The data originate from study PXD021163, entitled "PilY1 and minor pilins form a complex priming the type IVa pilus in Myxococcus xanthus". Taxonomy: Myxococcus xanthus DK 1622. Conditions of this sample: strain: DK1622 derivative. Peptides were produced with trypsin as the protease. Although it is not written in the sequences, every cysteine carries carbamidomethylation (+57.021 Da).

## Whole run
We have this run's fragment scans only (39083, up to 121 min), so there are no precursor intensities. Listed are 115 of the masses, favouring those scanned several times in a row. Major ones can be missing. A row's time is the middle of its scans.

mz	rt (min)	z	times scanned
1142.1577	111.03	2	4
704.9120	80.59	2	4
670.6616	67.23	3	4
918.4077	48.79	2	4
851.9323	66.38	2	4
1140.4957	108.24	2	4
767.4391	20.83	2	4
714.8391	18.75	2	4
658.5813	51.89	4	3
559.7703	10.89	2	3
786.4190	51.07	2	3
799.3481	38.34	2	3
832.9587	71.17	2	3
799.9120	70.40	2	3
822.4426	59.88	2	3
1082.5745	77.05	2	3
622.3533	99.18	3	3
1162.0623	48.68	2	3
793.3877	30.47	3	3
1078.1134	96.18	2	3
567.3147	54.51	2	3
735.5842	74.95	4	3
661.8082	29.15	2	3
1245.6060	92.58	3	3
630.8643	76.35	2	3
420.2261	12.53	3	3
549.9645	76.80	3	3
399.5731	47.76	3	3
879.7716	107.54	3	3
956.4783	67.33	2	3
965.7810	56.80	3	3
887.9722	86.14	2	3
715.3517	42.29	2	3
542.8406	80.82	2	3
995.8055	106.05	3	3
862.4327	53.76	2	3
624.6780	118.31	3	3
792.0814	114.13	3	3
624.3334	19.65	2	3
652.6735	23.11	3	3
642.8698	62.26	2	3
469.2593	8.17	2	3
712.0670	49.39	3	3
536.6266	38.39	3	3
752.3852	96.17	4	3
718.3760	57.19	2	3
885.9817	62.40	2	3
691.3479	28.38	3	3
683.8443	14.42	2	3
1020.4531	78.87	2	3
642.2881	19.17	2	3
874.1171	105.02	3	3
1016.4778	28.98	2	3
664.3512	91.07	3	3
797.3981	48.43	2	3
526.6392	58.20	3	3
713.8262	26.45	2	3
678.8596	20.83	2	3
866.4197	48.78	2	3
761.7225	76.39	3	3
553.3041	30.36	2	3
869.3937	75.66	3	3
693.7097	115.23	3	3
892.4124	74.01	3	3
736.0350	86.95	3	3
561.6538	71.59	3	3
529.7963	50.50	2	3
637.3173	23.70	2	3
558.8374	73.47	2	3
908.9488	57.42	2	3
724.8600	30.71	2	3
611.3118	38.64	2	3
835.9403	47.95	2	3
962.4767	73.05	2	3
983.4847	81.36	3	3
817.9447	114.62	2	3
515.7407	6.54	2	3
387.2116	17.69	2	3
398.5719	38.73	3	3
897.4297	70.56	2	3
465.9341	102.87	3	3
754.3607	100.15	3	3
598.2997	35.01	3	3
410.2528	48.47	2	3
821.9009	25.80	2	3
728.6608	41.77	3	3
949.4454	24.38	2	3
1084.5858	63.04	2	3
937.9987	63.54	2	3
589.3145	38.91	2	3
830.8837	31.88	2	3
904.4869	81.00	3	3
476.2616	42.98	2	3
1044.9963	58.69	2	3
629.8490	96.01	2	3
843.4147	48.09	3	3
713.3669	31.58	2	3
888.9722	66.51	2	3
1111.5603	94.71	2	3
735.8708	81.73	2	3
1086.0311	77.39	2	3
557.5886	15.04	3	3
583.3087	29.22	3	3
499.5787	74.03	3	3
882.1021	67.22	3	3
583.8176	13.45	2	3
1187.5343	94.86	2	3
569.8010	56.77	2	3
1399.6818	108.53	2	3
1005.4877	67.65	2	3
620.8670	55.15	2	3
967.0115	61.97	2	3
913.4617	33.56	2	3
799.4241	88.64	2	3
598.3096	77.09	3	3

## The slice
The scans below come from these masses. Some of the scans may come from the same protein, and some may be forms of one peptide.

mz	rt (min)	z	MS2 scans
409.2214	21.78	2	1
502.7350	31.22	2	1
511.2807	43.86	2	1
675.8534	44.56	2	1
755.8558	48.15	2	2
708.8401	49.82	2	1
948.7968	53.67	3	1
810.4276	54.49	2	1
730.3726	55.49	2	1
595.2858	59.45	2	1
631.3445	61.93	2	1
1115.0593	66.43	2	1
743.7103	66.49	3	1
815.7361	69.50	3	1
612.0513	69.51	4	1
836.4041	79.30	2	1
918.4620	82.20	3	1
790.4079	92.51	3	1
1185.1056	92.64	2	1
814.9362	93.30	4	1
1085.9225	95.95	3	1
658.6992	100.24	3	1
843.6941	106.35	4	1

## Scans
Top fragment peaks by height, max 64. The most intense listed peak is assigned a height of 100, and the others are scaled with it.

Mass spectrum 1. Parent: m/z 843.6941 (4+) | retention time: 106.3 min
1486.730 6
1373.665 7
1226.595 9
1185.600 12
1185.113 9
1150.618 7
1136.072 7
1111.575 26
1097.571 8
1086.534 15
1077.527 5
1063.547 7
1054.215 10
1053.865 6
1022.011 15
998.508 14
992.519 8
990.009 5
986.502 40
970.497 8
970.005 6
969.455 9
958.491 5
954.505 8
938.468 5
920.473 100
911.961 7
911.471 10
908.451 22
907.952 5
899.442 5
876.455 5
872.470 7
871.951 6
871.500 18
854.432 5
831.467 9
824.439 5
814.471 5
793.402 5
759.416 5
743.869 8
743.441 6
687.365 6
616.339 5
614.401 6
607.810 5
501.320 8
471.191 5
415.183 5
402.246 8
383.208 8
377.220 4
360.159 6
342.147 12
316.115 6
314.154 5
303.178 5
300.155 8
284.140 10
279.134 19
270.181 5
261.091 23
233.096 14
Assignments: 402.25 -> y3, 501.32 -> y4, 614.40 -> y5, 743.44 -> y6, 814.47 -> y7, 871.50 -> y8, 871.95 -> y16^2+, 920.47 -> y17^2+, 970.01 -> y18^2+, 1111.58 -> y20^2+, 1185.11 -> y21^2+, 1053.87 -> y28^3+, 270.18 -> b3, 1150.62 -> b10, 911.47 -> y17-18^2+, 911.96 -> y17-17^2+, 986.50 -> b9-17, 284.14 -> int PW, 300.16 -> int LGE, 316.12 -> int GEE, 377.22 -> int FTK, 383.21 -> int PWV, 415.18 -> int GEEV
Candidate: VLGEEVFTKFPWVPGIRPMSDDGAELVLNR
ID confidence: good
Source protein: Peptidase, M20 (Glutamate carboxypeptidase) family (MXAN_0543, Q1DEW1)
Probable second peptide in the scan: EMVEAGVETVIM(ox)EVSSHALAQER [z=3] - 261.09 -> b2, 360.16 -> b3, 616.34 -> y5, 824.44 -> y7, 998.51 -> y9, 1097.57 -> y10, 1486.73 -> y13

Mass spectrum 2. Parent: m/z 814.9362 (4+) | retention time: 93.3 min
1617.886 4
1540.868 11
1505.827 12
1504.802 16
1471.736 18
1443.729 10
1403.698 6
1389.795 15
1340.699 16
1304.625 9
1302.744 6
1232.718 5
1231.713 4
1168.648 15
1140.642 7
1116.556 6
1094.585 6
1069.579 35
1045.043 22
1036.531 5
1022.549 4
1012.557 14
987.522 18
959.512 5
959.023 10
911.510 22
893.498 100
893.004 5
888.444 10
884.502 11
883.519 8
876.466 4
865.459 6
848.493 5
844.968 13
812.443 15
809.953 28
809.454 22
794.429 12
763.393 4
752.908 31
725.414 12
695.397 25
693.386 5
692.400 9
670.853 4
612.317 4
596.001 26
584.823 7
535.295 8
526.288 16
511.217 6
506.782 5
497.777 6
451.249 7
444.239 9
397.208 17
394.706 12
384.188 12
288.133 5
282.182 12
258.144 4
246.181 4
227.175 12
Assignments: 246.18 -> y2, 692.40 -> y6, 848.49 -> y7, 1231.71 -> y11, 1302.74 -> y12, 1389.80 -> y13, 695.40 -> y13^2+, 1504.80 -> y14, 752.91 -> y14^2+, 1617.89 -> y15, 809.45 -> y15^2+, 844.97 -> y16^2+, 893.50 -> y17^2+, 596.00 -> y17^3+, 959.02 -> y18^2+, 987.52 -> y19^2+, 1045.04 -> y20^2+, 1094.59 -> y21^2+, 288.13 -> b2, 444.24 -> b3, 612.32 -> b5, 725.41 -> b6, 812.44 -> b7, 911.51 -> b8, 1012.56 -> b9, 506.78 -> b9^2+, 1069.58 -> b10, 535.30 -> b10^2+, 1168.65 -> b11, 584.82 -> b11^2+, 1340.70 -> b13, 670.85 -> b13^2+, 1471.74 -> b14, 884.50 -> y17-18^2+, 1036.53 -> y20-17^2+, 794.43 -> b7-18, 497.78 -> b9-18^2+, 526.29 -> b10-18^2+, 883.52 -> a8, 258.14 -> int VTG, 282.18 -> int PAL, 397.21 -> int PALN(deam), 809.95 -> y15^2+ M+1, 1232.72 -> y11 M+1
Candidate: TWRPALSVTGVDGMPALN(deam)SAGNVLRPFTTVK
ID confidence: firm
Source protein: Peptidase, M20 (Glutamate carboxypeptidase) family (MXAN_0543, Q1DEW1)

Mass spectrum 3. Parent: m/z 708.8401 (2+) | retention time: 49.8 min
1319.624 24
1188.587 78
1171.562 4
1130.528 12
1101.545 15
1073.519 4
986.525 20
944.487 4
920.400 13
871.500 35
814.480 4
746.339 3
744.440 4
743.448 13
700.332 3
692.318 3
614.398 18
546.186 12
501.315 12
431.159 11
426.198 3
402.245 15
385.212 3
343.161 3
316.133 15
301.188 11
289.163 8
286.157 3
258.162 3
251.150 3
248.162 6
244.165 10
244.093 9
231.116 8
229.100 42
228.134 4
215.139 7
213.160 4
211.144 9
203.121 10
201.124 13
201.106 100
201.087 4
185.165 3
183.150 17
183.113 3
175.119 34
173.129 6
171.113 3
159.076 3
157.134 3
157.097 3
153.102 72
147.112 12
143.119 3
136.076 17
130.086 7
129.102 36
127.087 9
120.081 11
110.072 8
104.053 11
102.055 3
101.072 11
Relative to scan 1, this peptide measures about 1955.08 Da lighter. The peaks in common include that scan's y3, y4, y5, y6, y7 and y8.
Assignments: 175.12 -> y1, 289.16 -> y2, 402.25 -> y3, 501.32 -> y4, 614.40 -> y5, 743.45 -> y6, 814.48 -> y7, 871.50 -> y8, 986.53 -> y9, 1101.55 -> y10, 1188.59 -> y11, 1319.62 -> y12, 229.10 -> b2, 316.13 -> b3, 431.16 -> b4, 546.19 -> b5, 1171.56 -> y11-17, 201.11 -> a2, 700.33 -> precursor-17^2+, 185.17 -> int LV-28, 201.09 -> int AE, 213.16 -> int LV, 228.13 -> int LN, 244.09 -> int DGA, 102.06 -> imm(E), 104.05 -> imm(M)
Candidate: PMSDDGAELVLNR
ID confidence: firm
Source protein: Peptidase, M20 (Glutamate carboxypeptidase) family (MXAN_0543, Q1DEW1)

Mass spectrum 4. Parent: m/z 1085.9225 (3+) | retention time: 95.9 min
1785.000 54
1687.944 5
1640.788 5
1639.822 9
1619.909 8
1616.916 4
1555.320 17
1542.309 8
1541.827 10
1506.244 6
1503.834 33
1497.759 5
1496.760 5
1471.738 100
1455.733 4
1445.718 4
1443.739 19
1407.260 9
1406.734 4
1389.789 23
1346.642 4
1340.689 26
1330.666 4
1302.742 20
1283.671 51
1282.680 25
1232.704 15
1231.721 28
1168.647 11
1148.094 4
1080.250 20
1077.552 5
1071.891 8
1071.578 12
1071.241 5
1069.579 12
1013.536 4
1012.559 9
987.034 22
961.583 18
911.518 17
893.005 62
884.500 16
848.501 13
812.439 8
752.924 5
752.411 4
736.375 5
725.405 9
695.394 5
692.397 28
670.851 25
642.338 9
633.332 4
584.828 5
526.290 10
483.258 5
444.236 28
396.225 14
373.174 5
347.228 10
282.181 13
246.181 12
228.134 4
Relative to scan 2, this peptide measures about 0.97 Da lighter. The peaks in common include scan 2's b14, y2, y6, y7, y11, y12, y13 and y13^2+. Moved by the same mass, divided by the ion's charge: scan 2's y14 to 1503.83, y14^2+ to 752.41, y15 to 1616.92, y17^2+ to 893.01, y19^2+ to 987.03.
Assignments: 246.18 -> y2, 347.23 -> y3, 692.40 -> y6, 848.50 -> y7, 961.58 -> y8, 1231.72 -> y11, 1302.74 -> y12, 1389.79 -> y13, 695.39 -> y13^2+, 1503.83 -> y14, 752.41 -> y14^2+, 1616.92 -> y15, 1687.94 -> y16, 1785.00 -> y17, 893.01 -> y17^2+, 987.03 -> y19^2+, 1406.73 -> y28^2+, 444.24 -> b3, 725.41 -> b6, 812.44 -> b7, 911.52 -> b8, 1012.56 -> b9, 1069.58 -> b10, 1168.65 -> b11, 584.83 -> b11^2+, 1283.67 -> b12, 642.34 -> b12^2+, 1340.69 -> b13, 670.85 -> b13^2+, 1471.74 -> b14, 736.38 -> b14^2+, 1639.82 -> b16, 1148.09 -> b23^2+, 1282.68 -> b25^2+, 1555.32 -> b30^2+, 884.50 -> y17-17^2+, 526.29 -> b10-18^2+, 633.33 -> b12-18^2+, 1496.76 -> b29-18^2+, 1443.74 -> a14, 1080.25 -> precursor-17^3+, 228.13 -> int LN, 282.18 -> int PAL, 373.17 -> int TGVD, 396.23 -> int PALN, 483.26 -> int PALNS
Candidate: TWRPALSVTGVDGMPALNSAGNVLRPFTTVK
ID confidence: good
Source protein: Peptidase, M20 (Glutamate carboxypeptidase) family (MXAN_0543, Q1DEW1)

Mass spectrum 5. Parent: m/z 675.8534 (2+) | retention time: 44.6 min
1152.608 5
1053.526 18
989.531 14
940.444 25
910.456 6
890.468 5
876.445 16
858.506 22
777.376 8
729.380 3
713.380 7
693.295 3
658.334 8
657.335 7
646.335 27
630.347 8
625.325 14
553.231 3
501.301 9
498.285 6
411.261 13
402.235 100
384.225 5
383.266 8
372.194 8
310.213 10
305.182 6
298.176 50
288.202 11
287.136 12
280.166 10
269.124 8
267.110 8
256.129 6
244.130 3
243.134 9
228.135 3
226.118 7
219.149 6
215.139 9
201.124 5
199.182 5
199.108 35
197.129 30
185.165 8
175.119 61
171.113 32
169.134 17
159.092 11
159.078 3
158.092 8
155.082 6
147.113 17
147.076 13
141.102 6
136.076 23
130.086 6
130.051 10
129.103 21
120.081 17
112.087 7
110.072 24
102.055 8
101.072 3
Assignments: 147.11 -> y1, 305.18 -> y3, 402.24 -> y4, 501.30 -> y5, 630.35 -> y6, 777.38 -> y7, 940.44 -> y8, 1053.53 -> y9, 1152.61 -> y10, 625.33 -> y11^2+, 199.11 -> b2, 298.18 -> b3, 411.26 -> b4, 129.10 -> y1-18, 130.09 -> y1-17, 384.23 -> y4-18, 713.38 -> y7-64, 876.45 -> y8-64, 989.53 -> y9-64, 280.17 -> b3-18, 171.11 -> a2, 383.27 -> a4, 155.08 -> int PG, 159.08 -> int GT, 169.13 -> int PV-28, 197.13 -> int PV, 256.13 -> int PGT, 310.21 -> int PVI, 553.23 -> int IYM(ox)E, 102.06 -> imm(E), 136.08 -> imm(Y)
Candidate: TPVIYM(ox)EVPGTK
ID confidence: firm
Source protein: Peptidase, M20 (Glutamate carboxypeptidase) family (MXAN_0543, Q1DEW1)

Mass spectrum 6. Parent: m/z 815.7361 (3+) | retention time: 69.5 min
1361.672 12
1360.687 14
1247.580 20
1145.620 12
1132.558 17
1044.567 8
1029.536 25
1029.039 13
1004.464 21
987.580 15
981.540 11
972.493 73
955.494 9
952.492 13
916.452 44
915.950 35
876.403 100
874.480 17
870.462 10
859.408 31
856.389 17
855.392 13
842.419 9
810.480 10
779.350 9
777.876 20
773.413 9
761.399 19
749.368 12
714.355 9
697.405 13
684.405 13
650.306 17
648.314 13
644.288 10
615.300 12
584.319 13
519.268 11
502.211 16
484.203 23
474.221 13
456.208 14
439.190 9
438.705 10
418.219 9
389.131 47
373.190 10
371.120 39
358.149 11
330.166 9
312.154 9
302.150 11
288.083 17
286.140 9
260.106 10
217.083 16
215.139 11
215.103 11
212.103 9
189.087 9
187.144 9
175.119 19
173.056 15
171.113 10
Assignments: 175.12 -> y1, 418.22 -> y3, 519.27 -> y4, 650.31 -> y5, 779.35 -> y6, 876.40 -> y7, 438.71 -> y7^2+, 1004.46 -> y8, 1132.56 -> y9, 1247.58 -> y10, 749.37 -> y12^2+, 777.88 -> y13^2+, 859.41 -> y14^2+, 915.95 -> y15^2+, 972.49 -> y16^2+, 1029.04 -> y17^2+, 173.06 -> b2, 288.08 -> b3, 389.13 -> b4, 502.21 -> b5, 615.30 -> b6, 371.12 -> b4-18, 484.20 -> b5-18, 648.31 -> b12-18^2+, 474.22 -> a5, 187.14 -> int TI-28, 189.09 -> int DT-28, 215.14 -> int TI, 217.08 -> int DT, 312.15 -> int DTI-18, 330.17 -> int DTI, 358.15 -> int YGH, 916.45 -> y15^2+ M+1, 1029.54 -> y17^2+ M+1
Candidate: GDDTILLYGHLDKQPEMTGWR
ID confidence: firm
Source protein: Peptidase, M20 (Glutamate carboxypeptidase) family (MXAN_0543, Q1DEW1)
Probable second peptide in the scan: DVAGSDVIIITAGM(ox)PR [z=2] - 215.10 -> b2, 286.14 -> b3, 644.29 -> b7, 761.40 -> y7, 870.46 -> b9, 874.48 -> y8

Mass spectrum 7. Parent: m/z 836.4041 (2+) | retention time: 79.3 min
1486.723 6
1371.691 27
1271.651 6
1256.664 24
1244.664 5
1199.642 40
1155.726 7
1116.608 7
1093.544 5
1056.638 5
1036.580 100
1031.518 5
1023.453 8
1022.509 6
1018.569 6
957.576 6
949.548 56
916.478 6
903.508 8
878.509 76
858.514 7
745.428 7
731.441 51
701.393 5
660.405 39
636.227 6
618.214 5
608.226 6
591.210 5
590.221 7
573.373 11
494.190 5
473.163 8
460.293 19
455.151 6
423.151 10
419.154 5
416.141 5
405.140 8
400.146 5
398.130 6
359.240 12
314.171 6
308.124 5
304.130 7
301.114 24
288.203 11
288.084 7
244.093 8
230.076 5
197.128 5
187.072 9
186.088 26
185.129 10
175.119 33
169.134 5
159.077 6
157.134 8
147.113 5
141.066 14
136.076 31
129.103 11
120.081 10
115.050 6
Assignments: 175.12 -> y1, 288.20 -> y2, 359.24 -> y3, 460.29 -> y4, 573.37 -> y5, 660.41 -> y6, 731.44 -> y7, 878.51 -> y8, 949.55 -> y9, 1036.58 -> y10, 1199.64 -> y11, 1256.66 -> y12, 1371.69 -> y13, 1486.72 -> y14, 115.05 -> b2, 186.09 -> b3, 301.11 -> b4, 416.14 -> b5, 473.16 -> b6, 636.23 -> b7, 1018.57 -> y10-18, 398.13 -> b5-18, 455.15 -> b6-18, 618.21 -> b7-18, 141.07 -> int SA-18, 157.13 -> int AI-28, 159.08 -> int SA, 185.13 -> int AI, 187.07 -> int AD, 244.09 -> int GAD, 288.08 -> int DDG, 308.12 -> int GYS, 423.15 -> int DGYS, 120.08 -> imm(F), 136.08 -> imm(Y)
Candidate: GGADDGYSAFASLTAIR
ID confidence: firm
Source protein: Peptidase, M20 (Glutamate carboxypeptidase) family (MXAN_0543, Q1DEW1)

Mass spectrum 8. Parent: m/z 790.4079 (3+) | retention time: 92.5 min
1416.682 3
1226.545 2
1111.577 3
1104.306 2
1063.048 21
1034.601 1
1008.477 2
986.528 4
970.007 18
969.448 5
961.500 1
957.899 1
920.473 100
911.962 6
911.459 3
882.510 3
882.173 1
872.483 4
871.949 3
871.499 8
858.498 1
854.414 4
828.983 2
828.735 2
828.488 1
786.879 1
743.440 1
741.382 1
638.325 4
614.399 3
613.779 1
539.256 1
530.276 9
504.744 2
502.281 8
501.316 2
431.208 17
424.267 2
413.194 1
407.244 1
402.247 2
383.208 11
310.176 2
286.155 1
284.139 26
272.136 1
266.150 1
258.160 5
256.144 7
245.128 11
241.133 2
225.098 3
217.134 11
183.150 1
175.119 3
Compared with scan 3, the neutral mass is about 952.54 Da heavier. Recurring here: scan 3's y1, y3, y4, y5, y6, y8 and y9.
Assignments: 175.12 -> y1, 402.25 -> y3, 501.32 -> y4, 614.40 -> y5, 743.44 -> y6, 871.50 -> y8, 986.53 -> y9, 1416.68 -> y13, 871.95 -> y16^2+, 920.47 -> y17^2+, 970.01 -> y18^2+, 1063.05 -> y19^2+, 1111.58 -> y20^2+, 741.38 -> y20^3+, 245.13 -> b2, 431.21 -> b3, 530.28 -> b4, 272.14 -> y2-17, 911.96 -> y17-17^2+, 961.50 -> y18-17^2+, 413.19 -> b3-18, 217.13 -> a2, 502.28 -> a4, 256.14 -> int PW-28, 258.16 -> int WV-28, 284.14 -> int PW, 286.16 -> int WV, 383.21 -> int PWV, 424.27 -> int PGIR
Candidate: FPWVPGIRPMSDDGAELVLNR
ID confidence: firm
Source protein: Peptidase, M20 (Glutamate carboxypeptidase) family (MXAN_0543, Q1DEW1)

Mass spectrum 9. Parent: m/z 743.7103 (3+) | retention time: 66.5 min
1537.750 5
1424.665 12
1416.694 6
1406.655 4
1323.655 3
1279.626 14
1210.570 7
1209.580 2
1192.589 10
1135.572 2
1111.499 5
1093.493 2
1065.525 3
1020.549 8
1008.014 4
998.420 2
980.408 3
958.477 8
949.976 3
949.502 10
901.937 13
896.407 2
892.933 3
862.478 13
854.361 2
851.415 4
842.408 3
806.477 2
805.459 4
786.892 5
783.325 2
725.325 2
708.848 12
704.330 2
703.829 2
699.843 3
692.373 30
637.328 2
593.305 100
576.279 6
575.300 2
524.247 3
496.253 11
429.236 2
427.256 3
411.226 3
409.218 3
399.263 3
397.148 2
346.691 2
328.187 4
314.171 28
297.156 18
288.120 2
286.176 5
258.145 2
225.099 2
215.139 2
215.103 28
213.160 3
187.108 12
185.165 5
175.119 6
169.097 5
Assignments: 175.12 -> y1, 409.22 -> y3, 496.25 -> y4, 593.31 -> y5, 297.16 -> y5^2+, 692.37 -> y6, 346.69 -> y6^2+, 805.46 -> y7, 862.48 -> y8, 949.50 -> y9, 1020.55 -> y10, 1135.57 -> y11, 1192.59 -> y12, 1279.63 -> y13, 1416.69 -> y14, 708.85 -> y14^2+, 786.89 -> y16^2+, 851.42 -> y17^2+, 901.94 -> y18^2+, 958.48 -> y19^2+, 1008.01 -> y20^2+, 1065.53 -> y21^2+, 215.10 -> b2, 314.17 -> b3, 427.26 -> b4, 1209.58 -> b12, 1424.67 -> b15, 1537.75 -> b16, 575.30 -> y5-18, 576.28 -> y5-17, 699.84 -> y14-18^2+, 842.41 -> y17-18^2+, 892.93 -> y18-18^2+, 1406.66 -> b15-18, 703.83 -> b15-18^2+, 187.11 -> a2, 286.18 -> a3, 399.26 -> a4, 185.17 -> int VL-28, 213.16 -> int VL, 215.14 -> int LT, 225.10 -> int HS, 258.15 -> int SGI, 288.12 -> int TEG, 328.19 -> int DVL, 397.15 -> int HSGD, 429.24 -> int DVLT, 704.33 -> b15-18^2+ M+1
Candidate: VDVLTEGVHSGDASGIVPSSFR
ID confidence: firm
Source protein: Peptidase, M20 (Glutamate carboxypeptidase) family (MXAN_0543, Q1DEW1)

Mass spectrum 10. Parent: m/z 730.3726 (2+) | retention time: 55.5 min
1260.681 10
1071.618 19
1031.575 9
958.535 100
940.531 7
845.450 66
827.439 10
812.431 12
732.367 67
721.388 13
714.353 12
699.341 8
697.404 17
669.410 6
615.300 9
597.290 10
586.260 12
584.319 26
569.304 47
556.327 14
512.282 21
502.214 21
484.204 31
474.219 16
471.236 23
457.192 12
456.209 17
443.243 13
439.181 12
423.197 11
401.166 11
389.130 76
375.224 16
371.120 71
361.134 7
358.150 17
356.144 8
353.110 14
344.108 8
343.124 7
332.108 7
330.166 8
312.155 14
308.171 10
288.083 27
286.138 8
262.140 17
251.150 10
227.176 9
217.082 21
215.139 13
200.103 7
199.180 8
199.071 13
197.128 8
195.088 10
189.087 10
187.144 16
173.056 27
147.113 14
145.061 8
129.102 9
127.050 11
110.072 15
Against scan 6, this peptide measures about 985.46 Da lighter. Shared peaks include that scan's b2, b3, b4, b5 and b6.
Assignments: 147.11 -> y1, 262.14 -> y2, 375.22 -> y3, 512.28 -> y4, 569.30 -> y5, 732.37 -> y6, 845.45 -> y7, 958.54 -> y8, 1071.62 -> y9, 173.06 -> b2, 288.08 -> b3, 389.13 -> b4, 502.21 -> b5, 615.30 -> b6, 129.10 -> y1-18, 714.35 -> y6-18, 827.44 -> y7-18, 940.53 -> y8-18, 371.12 -> b4-18, 484.20 -> b5-18, 597.29 -> b6-18, 145.06 -> a2, 361.13 -> a4, 474.22 -> a5, 187.14 -> int TI-28, 189.09 -> int DT-28, 195.09 -> int GH, 197.13 -> int TI-18, 199.07 -> int DT-18, 199.18 -> int IL-28, 215.14 -> int TI, 217.08 -> int DT, 227.18 -> int IL, 251.15 -> int HL, 308.17 -> int GHL, 312.16 -> int DTI-18, 330.17 -> int DTI, 332.11 -> int DDT, 358.15 -> int YGH, 423.20 -> int GHLD, 471.24 -> int LYGH, 110.07 -> imm(H)
Candidate: GDDTILLYGHLDK
ID confidence: firm
Source protein: Peptidase, M20 (Glutamate carboxypeptidase) family (MXAN_0543, Q1DEW1)

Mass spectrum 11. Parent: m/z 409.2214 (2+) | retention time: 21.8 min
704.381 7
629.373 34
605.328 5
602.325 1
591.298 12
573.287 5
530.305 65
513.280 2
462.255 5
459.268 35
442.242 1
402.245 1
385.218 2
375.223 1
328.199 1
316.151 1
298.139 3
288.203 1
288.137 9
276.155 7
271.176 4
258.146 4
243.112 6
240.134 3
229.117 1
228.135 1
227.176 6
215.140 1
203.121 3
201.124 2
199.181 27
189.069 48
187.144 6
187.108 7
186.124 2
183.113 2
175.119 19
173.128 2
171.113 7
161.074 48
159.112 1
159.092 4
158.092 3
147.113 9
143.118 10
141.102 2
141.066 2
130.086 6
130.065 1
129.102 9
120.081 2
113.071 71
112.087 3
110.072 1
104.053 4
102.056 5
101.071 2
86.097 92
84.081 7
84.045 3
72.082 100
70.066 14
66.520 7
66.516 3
Assignments: 175.12 -> y1, 288.20 -> y2, 402.25 -> y3, 459.27 -> y4, 530.31 -> y5, 629.37 -> y6, 189.07 -> b2, 288.14 -> b3, 158.09 -> y1-17, 271.18 -> y2-17, 385.22 -> y3-17, 442.24 -> y4-17, 513.28 -> y5-17, 161.07 -> a2, 143.12 -> int VA-28, 171.11 -> int VA, 228.14 -> int NL, 72.08 -> imm(V), 86.10 -> imm(L/I), 104.05 -> imm(M), 112.09 -> imm(R-17)
Candidate: GMVAGNLR
ID confidence: firm
Source protein: Peptidase, M20 (Glutamate carboxypeptidase) family (MXAN_0543, Q1DEW1)
Probable second peptide in the scan: LLESVEK [z=2] - 147.11 -> y1, 227.18 -> b2, 276.16 -> y2, 375.22 -> y3, 462.26 -> y4, 591.30 -> y5, 704.38 -> y6

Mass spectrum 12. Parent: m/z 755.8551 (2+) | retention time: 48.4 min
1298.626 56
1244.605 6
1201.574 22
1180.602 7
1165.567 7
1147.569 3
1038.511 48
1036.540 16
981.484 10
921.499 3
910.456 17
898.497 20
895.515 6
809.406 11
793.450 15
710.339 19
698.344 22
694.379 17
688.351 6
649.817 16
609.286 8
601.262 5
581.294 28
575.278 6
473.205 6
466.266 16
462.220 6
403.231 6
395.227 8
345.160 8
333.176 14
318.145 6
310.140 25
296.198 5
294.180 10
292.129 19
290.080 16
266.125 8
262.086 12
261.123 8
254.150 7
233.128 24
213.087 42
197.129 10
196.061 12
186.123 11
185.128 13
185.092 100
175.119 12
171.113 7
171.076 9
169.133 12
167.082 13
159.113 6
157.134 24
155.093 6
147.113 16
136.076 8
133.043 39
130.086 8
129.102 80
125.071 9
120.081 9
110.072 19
Assignments: 147.11 -> y1, 333.18 -> y3, 462.22 -> y4, 609.29 -> y5, 710.34 -> y6, 809.41 -> y7, 910.46 -> y8, 981.48 -> y9, 1038.51 -> y10, 1201.57 -> y11, 1298.63 -> y12, 649.82 -> y12^2+, 698.34 -> y13^2+, 213.09 -> b2, 310.14 -> b3, 473.21 -> b4, 601.26 -> b6, 129.10 -> y1-18, 130.09 -> y1-17, 292.13 -> b3-18, 185.09 -> a2, 233.13 -> int PY-28, 261.12 -> int PY, 318.15 -> int PYG, 120.08 -> imm(F), 136.08 -> imm(Y)
Candidate: DPPYGATVTFEGEK
ID confidence: firm
Source protein: Peptidase, M20 (Glutamate carboxypeptidase) family (MXAN_0543, Q1DEW1)
Probable second peptide in the scan: ALCENQVIDATFK [z=2] - 185.13 -> b2, 294.18 -> y2, 345.16 -> b3, 395.23 -> y3, 466.27 -> y4, 581.29 -> y5, 694.38 -> y6, 793.45 -> y7, 921.50 -> y8

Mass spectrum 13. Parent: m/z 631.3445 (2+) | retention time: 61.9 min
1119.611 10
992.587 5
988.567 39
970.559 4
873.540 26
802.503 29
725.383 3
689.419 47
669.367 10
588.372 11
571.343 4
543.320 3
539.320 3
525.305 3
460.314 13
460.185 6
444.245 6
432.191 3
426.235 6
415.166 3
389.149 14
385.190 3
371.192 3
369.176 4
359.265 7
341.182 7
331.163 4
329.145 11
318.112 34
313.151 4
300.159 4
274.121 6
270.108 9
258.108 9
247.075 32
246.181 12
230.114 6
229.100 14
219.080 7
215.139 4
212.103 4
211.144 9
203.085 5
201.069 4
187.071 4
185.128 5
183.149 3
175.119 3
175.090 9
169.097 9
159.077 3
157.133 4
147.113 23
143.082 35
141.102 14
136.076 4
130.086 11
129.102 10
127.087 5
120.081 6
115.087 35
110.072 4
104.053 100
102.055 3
Assignments: 147.11 -> y1, 246.18 -> y2, 359.27 -> y3, 460.31 -> y4, 588.37 -> y5, 689.42 -> y6, 802.50 -> y7, 873.54 -> y8, 988.57 -> y9, 1119.61 -> y10, 143.08 -> b2, 274.12 -> b3, 389.15 -> b4, 460.19 -> b5, 129.10 -> y1-18, 130.09 -> y1-17, 571.34 -> y5-17, 970.56 -> y9-18, 115.09 -> a2, 432.19 -> a5, 157.13 -> int AL-28, 159.08 -> int DA-28, 175.09 -> int AM-28, 185.13 -> int AL, 187.07 -> int DA, 203.09 -> int AM, 212.10 -> int TQ-18, 215.14 -> int LT, 219.08 -> int MD-28, 230.11 -> int TQ, 247.08 -> int MD, 313.15 -> int TQT-18, 318.11 -> int AMD, 331.16 -> int TQT, 444.25 -> int LTQT, 104.05 -> imm(M)
Candidate: AAMDALTQTLVK
ID confidence: firm
Source protein: Peptidase, M20 (Glutamate carboxypeptidase) family (MXAN_0543, Q1DEW1)

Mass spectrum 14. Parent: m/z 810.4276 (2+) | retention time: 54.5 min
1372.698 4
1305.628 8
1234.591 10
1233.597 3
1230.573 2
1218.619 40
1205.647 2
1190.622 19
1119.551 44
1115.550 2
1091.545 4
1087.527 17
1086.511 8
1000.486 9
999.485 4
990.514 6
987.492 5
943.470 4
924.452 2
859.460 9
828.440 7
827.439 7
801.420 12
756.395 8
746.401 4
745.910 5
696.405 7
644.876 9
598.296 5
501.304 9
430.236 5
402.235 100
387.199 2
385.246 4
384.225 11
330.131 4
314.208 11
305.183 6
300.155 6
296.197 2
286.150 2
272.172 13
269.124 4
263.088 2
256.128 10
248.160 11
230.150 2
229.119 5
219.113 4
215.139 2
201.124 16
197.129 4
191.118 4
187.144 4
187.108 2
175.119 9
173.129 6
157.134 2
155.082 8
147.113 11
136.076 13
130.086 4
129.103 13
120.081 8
Relative to scan 5, this peptide measures about 269.15 Da heavier. Recurring here: that scan's y1, y3, y4 and y5.
Assignments: 147.11 -> y1, 248.16 -> y2, 305.18 -> y3, 402.24 -> y4, 501.30 -> y5, 924.45 -> y8, 745.91 -> y13^2+, 286.15 -> b2, 387.20 -> b3, 696.41 -> b6, 859.46 -> b7, 430.24 -> b7^2+, 990.51 -> b8, 1119.55 -> b9, 1218.62 -> b10, 1372.70 -> b12, 129.10 -> y1-18, 130.09 -> y1-17, 230.15 -> y2-18, 384.23 -> y4-18, 269.12 -> b2-17, 1190.62 -> a10, 801.42 -> precursor-18^2+, 155.08 -> int PG, 197.13 -> int PV, 201.12 -> int EV-28, 229.12 -> int EV, 256.13 -> int PGT, 136.08 -> imm(Y)
Candidate: ERTPVIYMEVPGTK
ID confidence: firm
Source protein: Peptidase, M20 (Glutamate carboxypeptidase) family (MXAN_0543, Q1DEW1)

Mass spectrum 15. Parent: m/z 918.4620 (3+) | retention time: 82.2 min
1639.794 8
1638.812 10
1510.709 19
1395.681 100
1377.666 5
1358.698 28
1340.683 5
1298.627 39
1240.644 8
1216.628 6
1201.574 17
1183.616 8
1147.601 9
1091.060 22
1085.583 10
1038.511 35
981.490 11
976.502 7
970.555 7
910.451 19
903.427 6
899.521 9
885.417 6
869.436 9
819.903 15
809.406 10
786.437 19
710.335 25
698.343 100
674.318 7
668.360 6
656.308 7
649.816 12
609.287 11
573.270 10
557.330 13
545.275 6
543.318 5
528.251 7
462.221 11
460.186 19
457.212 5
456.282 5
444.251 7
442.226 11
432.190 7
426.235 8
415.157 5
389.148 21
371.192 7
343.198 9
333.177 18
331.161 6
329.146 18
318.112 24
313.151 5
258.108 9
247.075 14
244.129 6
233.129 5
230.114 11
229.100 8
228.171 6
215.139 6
Against scan 12, the neutral mass is about 1242.67 Da heavier. Recurring here: scan 12's y7, y8, y9, y10, y11, y12, y12^2+ and y13^2+.
Assignments: 333.18 -> y3, 462.22 -> y4, 609.29 -> y5, 710.34 -> y6, 809.41 -> y7, 910.45 -> y8, 981.49 -> y9, 1038.51 -> y10, 1201.57 -> y11, 1298.63 -> y12, 649.82 -> y12^2+, 1395.68 -> y13, 698.34 -> y13^2+, 1510.71 -> y14, 1638.81 -> y15, 819.90 -> y15^2+, 869.44 -> y16^2+, 976.50 -> y18^2+, 1091.06 -> y20^2+, 1147.60 -> y21^2+, 389.15 -> b4, 460.19 -> b5, 573.27 -> b6, 674.32 -> b7, 903.43 -> b9, 1358.70 -> b13, 1377.67 -> y13-18, 656.31 -> b7-18, 885.42 -> b9-18, 1340.68 -> b13-18, 432.19 -> a5, 545.28 -> a6, 215.14 -> int LT, 228.17 -> int VK, 230.11 -> int TQ, 244.13 -> int KD, 247.08 -> int MD, 313.15 -> int TQT-18, 318.11 -> int AMD, 331.16 -> int TQT, 343.20 -> int LTQ, 456.28 -> int LVKD
Candidate: AAMDALTQTLVKDPPYGATVTFEGEK
ID confidence: firm
Source protein: Peptidase, M20 (Glutamate carboxypeptidase) family (MXAN_0543, Q1DEW1)

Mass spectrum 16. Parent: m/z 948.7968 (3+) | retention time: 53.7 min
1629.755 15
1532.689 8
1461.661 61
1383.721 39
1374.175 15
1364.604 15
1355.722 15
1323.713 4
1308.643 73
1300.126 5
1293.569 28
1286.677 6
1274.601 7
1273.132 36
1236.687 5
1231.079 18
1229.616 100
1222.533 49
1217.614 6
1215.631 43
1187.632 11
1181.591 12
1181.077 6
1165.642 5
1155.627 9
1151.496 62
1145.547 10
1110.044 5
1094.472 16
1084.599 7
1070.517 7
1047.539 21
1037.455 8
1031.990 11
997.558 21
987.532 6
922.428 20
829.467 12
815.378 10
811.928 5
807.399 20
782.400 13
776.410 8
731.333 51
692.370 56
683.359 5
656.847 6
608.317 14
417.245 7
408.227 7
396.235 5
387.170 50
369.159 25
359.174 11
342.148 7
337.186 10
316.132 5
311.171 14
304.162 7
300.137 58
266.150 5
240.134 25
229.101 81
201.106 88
Assignments: 304.16 -> y2, 417.25 -> y3, 692.37 -> y5, 807.40 -> y6, 922.43 -> y7, 1037.46 -> y8, 1094.47 -> y9, 1151.50 -> y10, 1222.53 -> y11, 1293.57 -> y12, 1364.60 -> y13, 1461.66 -> y14, 731.33 -> y14^2+, 1532.69 -> y15, 1629.76 -> y16, 815.38 -> y16^2+, 1031.99 -> y21^2+, 1110.04 -> y22^2+, 1181.08 -> y24^2+, 1229.62 -> y25^2+, 1273.13 -> y26^2+, 1308.64 -> y27^2+, 1374.18 -> y28^2+, 229.10 -> b2, 300.14 -> b3, 387.17 -> b4, 782.40 -> b8, 1047.54 -> b11, 1215.63 -> b13, 608.32 -> b13^2+, 656.85 -> b14^2+, 1383.72 -> b15, 776.41 -> b17^2+, 811.93 -> b18^2+, 1300.13 -> y27-17^2+, 369.16 -> b4-18, 683.36 -> b15-18^2+, 201.11 -> a2, 359.17 -> a4, 1187.63 -> a13, 1355.72 -> a15, 240.13 -> int PAA, 266.15 -> int PPA, 311.17 -> int APAA, 337.19 -> int PAPA, 396.24 -> int PAAR, 408.23 -> int PAPAA
Candidate: PMASPAARPPAPAPAPAAAGGDDDFQIER
ID confidence: good

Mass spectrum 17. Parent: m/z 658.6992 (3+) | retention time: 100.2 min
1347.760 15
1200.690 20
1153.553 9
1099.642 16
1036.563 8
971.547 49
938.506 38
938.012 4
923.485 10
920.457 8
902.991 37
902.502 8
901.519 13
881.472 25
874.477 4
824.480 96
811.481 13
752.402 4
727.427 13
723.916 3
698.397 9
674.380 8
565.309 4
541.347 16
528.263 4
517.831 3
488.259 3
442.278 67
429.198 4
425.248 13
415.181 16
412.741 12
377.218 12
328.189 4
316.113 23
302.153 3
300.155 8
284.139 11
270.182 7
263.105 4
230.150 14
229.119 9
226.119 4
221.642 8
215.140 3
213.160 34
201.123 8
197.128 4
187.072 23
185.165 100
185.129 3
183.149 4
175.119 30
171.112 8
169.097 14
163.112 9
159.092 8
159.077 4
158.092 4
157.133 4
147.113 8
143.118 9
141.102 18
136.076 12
Relative to scan 1, the neutral mass is about 1397.67 Da lighter. Shared peaks include that scan's b3. Moved by the same mass, divided by the ion's charge: that scan's y17^2+ to 221.64 (y4^2+ here), y20^2+ to 412.74 (y7^2+ here).
Assignments: 175.12 -> y1, 442.28 -> y4, 221.64 -> y4^2+, 541.35 -> y5, 727.43 -> y6, 824.48 -> y7, 412.74 -> y7^2+, 971.55 -> y8, 1099.64 -> y9, 1200.69 -> y10, 1347.76 -> y11, 674.38 -> y11^2+, 723.92 -> y12^2+, 881.47 -> y15^2+, 938.01 -> y16^2+, 213.16 -> b2, 270.18 -> b3, 528.26 -> b5, 158.09 -> y1-17, 425.25 -> y4-17, 185.17 -> a2, 143.12 -> int LG-28, 159.08 -> int GE-28, 171.11 -> int LG, 187.07 -> int GE, 197.13 -> int VP, 201.12 -> int EV-28, 229.12 -> int EV, 230.15 -> int TK, 284.14 -> int PW, 300.16 -> int LGE, 316.11 -> int GEE, 377.22 -> int FTK, 415.18 -> int GEEV, 429.20 -> int LGEE, 159.09 -> imm(W)
Candidate: VLGEEVFTKFPWVPGIR
ID confidence: firm
Source protein: Peptidase, M20 (Glutamate carboxypeptidase) family (MXAN_0543, Q1DEW1)

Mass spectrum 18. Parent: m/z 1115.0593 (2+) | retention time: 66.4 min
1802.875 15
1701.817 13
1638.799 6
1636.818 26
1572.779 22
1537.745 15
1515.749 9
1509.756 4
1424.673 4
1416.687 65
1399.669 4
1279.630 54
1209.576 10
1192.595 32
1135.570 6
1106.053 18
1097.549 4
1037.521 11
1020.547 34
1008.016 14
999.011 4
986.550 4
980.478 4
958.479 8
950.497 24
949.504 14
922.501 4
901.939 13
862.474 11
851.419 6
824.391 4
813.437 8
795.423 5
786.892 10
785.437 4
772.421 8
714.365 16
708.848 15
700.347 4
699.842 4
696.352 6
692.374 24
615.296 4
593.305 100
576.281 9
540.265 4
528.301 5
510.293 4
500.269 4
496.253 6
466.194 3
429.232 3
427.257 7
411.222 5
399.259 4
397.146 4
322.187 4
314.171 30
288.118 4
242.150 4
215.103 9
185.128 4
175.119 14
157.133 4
The same neutral mass as scan 9, in a different charge state and at about the same time. The peaks in common include scan 9's y13, y14, y14^2+, y16^2+, y17^2+, y18^2+, y19^2+ and y20^2+.
Assignments: 175.12 -> y1, 322.19 -> y2, 496.25 -> y4, 593.31 -> y5, 692.37 -> y6, 862.47 -> y8, 949.50 -> y9, 1020.55 -> y10, 1135.57 -> y11, 1192.60 -> y12, 1279.63 -> y13, 1416.69 -> y14, 708.85 -> y14^2+, 1515.75 -> y15, 1572.78 -> y16, 786.89 -> y16^2+, 1701.82 -> y17, 851.42 -> y17^2+, 1802.88 -> y18, 901.94 -> y18^2+, 958.48 -> y19^2+, 1008.02 -> y20^2+, 215.10 -> b2, 314.17 -> b3, 427.26 -> b4, 528.30 -> b5, 714.37 -> b7, 813.44 -> b8, 950.50 -> b9, 1037.52 -> b10, 1209.58 -> b12, 1424.67 -> b15, 1537.75 -> b16, 1636.82 -> b17, 576.28 -> y5-17, 1399.67 -> y14-17, 699.84 -> y14-18^2+, 999.01 -> y20-18^2+, 510.29 -> b5-18, 696.35 -> b7-18, 795.42 -> b8-18, 399.26 -> a4, 785.44 -> a8, 922.50 -> a9, 1509.76 -> a16, 1106.05 -> precursor-18^2+, 288.12 -> int TEG, 397.15 -> int HSGD, 429.23 -> int DVLT, 700.35 -> y14-18^2+ M+1
Candidate: VDVLTEGVHSGDASGIVPSSFR
ID confidence: firm
Source protein: Peptidase, M20 (Glutamate carboxypeptidase) family (MXAN_0543, Q1DEW1)

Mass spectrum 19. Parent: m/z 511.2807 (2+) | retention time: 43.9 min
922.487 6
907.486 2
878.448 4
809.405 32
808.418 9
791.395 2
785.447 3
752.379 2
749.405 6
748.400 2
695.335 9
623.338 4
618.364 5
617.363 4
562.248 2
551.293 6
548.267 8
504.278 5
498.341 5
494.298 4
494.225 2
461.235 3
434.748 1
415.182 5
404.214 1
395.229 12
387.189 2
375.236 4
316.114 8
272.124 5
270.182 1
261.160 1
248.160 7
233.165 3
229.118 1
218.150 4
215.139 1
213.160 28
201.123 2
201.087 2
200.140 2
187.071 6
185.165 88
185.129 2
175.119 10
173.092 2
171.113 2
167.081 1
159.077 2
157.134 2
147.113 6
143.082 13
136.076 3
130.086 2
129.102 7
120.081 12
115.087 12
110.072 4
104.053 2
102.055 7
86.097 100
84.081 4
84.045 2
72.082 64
Compared with scan 17, the neutral mass is about 952.53 Da lighter. Recurring here: scan 17's b2 and b3. Shifted by that mass: scan 17's y9 to 147.11 (y1 here), y10 to 248.16 (y2 here), y11 to 395.23 (y3 here).
Assignments: 147.11 -> y1, 248.16 -> y2, 395.23 -> y3, 494.30 -> y4, 623.34 -> y5, 752.38 -> y6, 809.41 -> y7, 922.49 -> y8, 213.16 -> b2, 270.18 -> b3, 129.10 -> y1-18, 130.09 -> y1-17, 791.40 -> y7-18, 185.17 -> a2, 159.08 -> int GE-28, 171.11 -> int LG, 187.07 -> int GE, 201.12 -> int EV-28, 229.12 -> int EV, 316.11 -> int GEE, 415.18 -> int GEEV, 72.08 -> imm(V), 84.05 -> imm(E-18), 84.08 -> imm(K-17), 86.10 -> imm(L/I), 102.06 -> imm(E), 120.08 -> imm(F)
Candidate: VLGEEVFTK
ID confidence: firm
Source protein: Peptidase, M20 (Glutamate carboxypeptidase) family (MXAN_0543, Q1DEW1)
Probable second peptide in the scan: IVIFSGGEAK [z=2] - 218.15 -> y2, 404.21 -> y4, 461.24 -> y5, 548.27 -> y6, 617.36 -> b6, 695.34 -> y7, 808.42 -> y8, 907.49 -> y9

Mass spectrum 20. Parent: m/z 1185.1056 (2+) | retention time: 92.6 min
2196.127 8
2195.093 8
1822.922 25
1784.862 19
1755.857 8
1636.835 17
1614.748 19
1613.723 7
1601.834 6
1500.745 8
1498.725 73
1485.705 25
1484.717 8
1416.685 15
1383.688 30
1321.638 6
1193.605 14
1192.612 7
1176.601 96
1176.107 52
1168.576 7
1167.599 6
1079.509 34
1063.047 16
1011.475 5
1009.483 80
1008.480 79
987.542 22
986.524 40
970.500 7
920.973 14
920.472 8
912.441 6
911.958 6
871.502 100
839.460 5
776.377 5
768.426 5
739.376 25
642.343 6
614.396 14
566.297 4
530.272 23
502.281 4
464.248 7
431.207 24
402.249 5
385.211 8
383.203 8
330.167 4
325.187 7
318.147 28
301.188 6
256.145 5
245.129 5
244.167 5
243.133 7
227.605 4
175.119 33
Same neutral mass as scan 8, in a different charge state and at about the same time. Recurring here: scan 8's y1, y3, y5, y8, y9, y13, y17^2+ and y19^2+.
Assignments: 175.12 -> y1, 402.25 -> y3, 614.40 -> y5, 871.50 -> y8, 986.52 -> y9, 1416.69 -> y13, 920.47 -> y17^2+, 1063.05 -> y19^2+, 245.13 -> b2, 431.21 -> b3, 530.27 -> b4, 1383.69 -> b12, 1498.73 -> b13, 2195.09 -> b20, 1822.92 -> y17-17, 911.96 -> y17-17^2+, 502.28 -> a4, 1176.11 -> precursor-18^2+, 1176.60 -> precursor-17^2+, 243.13 -> int EL, 920.97 -> y17^2+ M+1
Candidate: FPWVPGIRPMSDDGAELVLNR
ID confidence: good
Source protein: Peptidase, M20 (Glutamate carboxypeptidase) family (MXAN_0543, Q1DEW1)
Probable second peptide in the scan: AALESLGLEYELAPGDGAFYGPK [z=2] - 244.17 -> y2, 301.19 -> y3, 385.21 -> b4, 464.25 -> y4, 642.34 -> b7, 739.38 -> y7, 1008.48 -> y10, 1079.51 -> y11, 1321.64 -> y13

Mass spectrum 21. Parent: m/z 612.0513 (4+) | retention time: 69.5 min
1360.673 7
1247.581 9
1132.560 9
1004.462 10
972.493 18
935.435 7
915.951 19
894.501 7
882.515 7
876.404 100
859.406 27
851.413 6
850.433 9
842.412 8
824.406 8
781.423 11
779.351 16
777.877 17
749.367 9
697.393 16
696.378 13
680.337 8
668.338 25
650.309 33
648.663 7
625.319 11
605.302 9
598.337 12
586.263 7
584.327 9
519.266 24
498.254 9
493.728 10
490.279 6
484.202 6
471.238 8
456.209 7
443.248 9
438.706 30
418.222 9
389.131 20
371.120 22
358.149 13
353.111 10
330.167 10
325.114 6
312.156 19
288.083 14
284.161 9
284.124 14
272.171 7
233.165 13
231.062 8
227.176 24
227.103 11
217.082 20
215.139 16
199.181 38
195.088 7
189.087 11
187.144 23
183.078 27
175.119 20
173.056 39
The same neutral mass as scan 6, in a different charge state and at about the same time. Shared peaks include that scan's y8, y9, y10, y12^2+, y13^2+, y14^2+, y15^2+ and y16^2+.
Assignments: 175.12 -> y1, 418.22 -> y3, 519.27 -> y4, 650.31 -> y5, 779.35 -> y6, 876.40 -> y7, 438.71 -> y7^2+, 1004.46 -> y8, 1132.56 -> y9, 1247.58 -> y10, 1360.67 -> y11, 749.37 -> y12^2+, 777.88 -> y13^2+, 859.41 -> y14^2+, 915.95 -> y15^2+, 972.49 -> y16^2+, 648.66 -> y16^3+, 173.06 -> b2, 288.08 -> b3, 389.13 -> b4, 493.73 -> y8-18^2+, 371.12 -> b4-18, 484.20 -> b5-18, 187.14 -> int TI-28, 189.09 -> int DT-28, 195.09 -> int GH, 199.18 -> int IL-28, 215.14 -> int TI, 217.08 -> int DT, 227.10 -> int PE, 227.18 -> int IL, 231.06 -> int DD, 312.16 -> int DTI-18, 330.17 -> int DTI, 358.15 -> int YGH, 443.25 -> int DTIL, 471.24 -> int LYGH
Candidate: GDDTILLYGHLDKQPEMTGWR
ID confidence: firm
Source protein: Peptidase, M20 (Glutamate carboxypeptidase) family (MXAN_0543, Q1DEW1)

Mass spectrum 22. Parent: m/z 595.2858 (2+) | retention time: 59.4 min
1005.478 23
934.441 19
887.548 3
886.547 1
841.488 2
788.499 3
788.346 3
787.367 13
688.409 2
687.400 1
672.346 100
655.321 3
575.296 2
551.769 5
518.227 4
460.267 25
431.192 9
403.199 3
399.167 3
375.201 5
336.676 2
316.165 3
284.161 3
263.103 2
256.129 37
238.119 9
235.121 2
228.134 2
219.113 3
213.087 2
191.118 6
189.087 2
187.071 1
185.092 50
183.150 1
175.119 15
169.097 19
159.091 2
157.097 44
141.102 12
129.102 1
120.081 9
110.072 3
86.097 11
Assignments: 175.12 -> y1, 460.27 -> y3, 575.30 -> y4, 672.35 -> y5, 336.68 -> y5^2+, 787.37 -> y6, 934.44 -> y7, 1005.48 -> y8, 551.77 -> y9^2+, 185.09 -> b2, 256.13 -> b3, 403.20 -> b4, 518.23 -> b5, 655.32 -> y5-17, 238.12 -> b3-18, 157.10 -> a2, 228.13 -> a3, 375.20 -> a4, 141.10 -> int PA-28, 169.10 -> int PA, 191.12 -> int AF-28, 213.09 -> int DP, 219.11 -> int AF, 263.10 -> int FD, 316.17 -> int PAF, 399.17 -> int PDW, 431.19 -> int PAFD, 120.08 -> imm(F), 159.09 -> imm(W)
Candidate: SPAFDPDWVR
ID confidence: firm
Source protein: Peptidase, M20 (Glutamate carboxypeptidase) family (MXAN_0543, Q1DEW1)

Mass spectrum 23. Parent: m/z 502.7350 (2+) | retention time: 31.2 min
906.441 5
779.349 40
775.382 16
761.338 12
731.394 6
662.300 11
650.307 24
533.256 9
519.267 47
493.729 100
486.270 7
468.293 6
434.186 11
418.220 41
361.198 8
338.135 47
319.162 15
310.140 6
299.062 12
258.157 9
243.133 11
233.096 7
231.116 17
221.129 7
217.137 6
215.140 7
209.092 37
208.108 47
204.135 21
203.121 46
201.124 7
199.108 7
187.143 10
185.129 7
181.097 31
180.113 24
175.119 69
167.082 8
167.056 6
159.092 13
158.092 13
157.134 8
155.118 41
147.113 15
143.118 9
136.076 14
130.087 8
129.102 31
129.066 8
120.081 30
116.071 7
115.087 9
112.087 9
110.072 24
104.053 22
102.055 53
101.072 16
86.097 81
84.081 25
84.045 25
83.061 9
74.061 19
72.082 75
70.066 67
Compared with scan 21, this peptide measures about 1440.72 Da lighter. Recurring here: that scan's y1, y3, y4, y5 and y6.
Assignments: 175.12 -> y1, 361.20 -> y2, 418.22 -> y3, 519.27 -> y4, 650.31 -> y5, 779.35 -> y6, 158.09 -> y1-17, 761.34 -> y6-18, 208.11 -> b2-18, 209.09 -> b2-17, 338.14 -> b3-17, 101.07 -> a1, 493.73 -> precursor-18^2+, 233.10 -> int MT, 70.07 -> imm(P), 74.06 -> imm(T), 84.05 -> imm(E-18), 102.06 -> imm(E), 104.05 -> imm(M), 112.09 -> imm(R-17), 159.09 -> imm(W)
Candidate: QPEMTGWR
ID confidence: firm
Source protein: Peptidase, M20 (Glutamate carboxypeptidase) family (MXAN_0543, Q1DEW1)

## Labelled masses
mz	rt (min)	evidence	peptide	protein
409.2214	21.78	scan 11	GMVAGNLR	Peptidase, M20 (Glutamate carboxypeptidase) family (Q1DEW1)
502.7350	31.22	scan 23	QPEMTGWR	Peptidase, M20 (Glutamate carboxypeptidase) family (Q1DEW1)
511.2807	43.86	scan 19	VLGEEVFTK	Peptidase, M20 (Glutamate carboxypeptidase) family (Q1DEW1)
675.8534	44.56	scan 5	TPVIYM(ox)EVPGTK	Peptidase, M20 (Glutamate carboxypeptidase) family (Q1DEW1)
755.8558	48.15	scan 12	DPPYGATVTFEGEK	Peptidase, M20 (Glutamate carboxypeptidase) family (Q1DEW1)
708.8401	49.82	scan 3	PMSDDGAELVLNR	Peptidase, M20 (Glutamate carboxypeptidase) family (Q1DEW1)
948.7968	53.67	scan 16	PMASPAARPPAPAPAPAAAGGDDDFQIER	-
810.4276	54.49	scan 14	ERTPVIYMEVPGTK	Peptidase, M20 (Glutamate carboxypeptidase) family (Q1DEW1)
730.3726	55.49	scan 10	GDDTILLYGHLDK	Peptidase, M20 (Glutamate carboxypeptidase) family (Q1DEW1)
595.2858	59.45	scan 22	SPAFDPDWVR	Peptidase, M20 (Glutamate carboxypeptidase) family (Q1DEW1)
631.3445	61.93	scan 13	AAMDALTQTLVK	Peptidase, M20 (Glutamate carboxypeptidase) family (Q1DEW1)
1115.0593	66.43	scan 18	VDVLTEGVHSGDASGIVPSSFR	Peptidase, M20 (Glutamate carboxypeptidase) family (Q1DEW1)
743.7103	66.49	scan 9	VDVLTEGVHSGDASGIVPSSFR	Peptidase, M20 (Glutamate carboxypeptidase) family (Q1DEW1)
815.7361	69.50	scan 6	GDDTILLYGHLDKQPEMTGWR	Peptidase, M20 (Glutamate carboxypeptidase) family (Q1DEW1)
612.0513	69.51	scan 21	GDDTILLYGHLDKQPEMTGWR	Peptidase, M20 (Glutamate carboxypeptidase) family (Q1DEW1)
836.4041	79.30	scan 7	GGADDGYSAFASLTAIR	Peptidase, M20 (Glutamate carboxypeptidase) family (Q1DEW1)
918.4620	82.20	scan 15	AAMDALTQTLVKDPPYGATVTFEGEK	Peptidase, M20 (Glutamate carboxypeptidase) family (Q1DEW1)
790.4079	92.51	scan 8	FPWVPGIRPMSDDGAELVLNR	Peptidase, M20 (Glutamate carboxypeptidase) family (Q1DEW1)
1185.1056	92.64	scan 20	FPWVPGIRPMSDDGAELVLNR	Peptidase, M20 (Glutamate carboxypeptidase) family (Q1DEW1)
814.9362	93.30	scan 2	TWRPALSVTGVDGMPALN(deam)SAGNVLRPFTTVK	Peptidase, M20 (Glutamate carboxypeptidase) family (Q1DEW1)
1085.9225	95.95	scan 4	TWRPALSVTGVDGMPALNSAGNVLRPFTTVK	Peptidase, M20 (Glutamate carboxypeptidase) family (Q1DEW1)
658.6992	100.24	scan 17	VLGEEVFTKFPWVPGIR	Peptidase, M20 (Glutamate carboxypeptidase) family (Q1DEW1)
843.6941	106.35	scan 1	VLGEEVFTKFPWVPGIRPMSDDGAELVLNR	Peptidase, M20 (Glutamate carboxypeptidase) family (Q1DEW1)

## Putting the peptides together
- Scans 1, 2, 3, 4, 5, 6, 7, 8, 9, 10, 11, 12, 13, 14, 15, 17, 18, 19, 20, 21, 22 and 23: 18 peptides of Peptidase, M20 (Glutamate carboxypeptidase) family (MXAN_0543, Q1DEW1). These scans cover residues 82-91, 130-164, 183-199, 264-293, 333-393 and 406-431 of its 526 residues.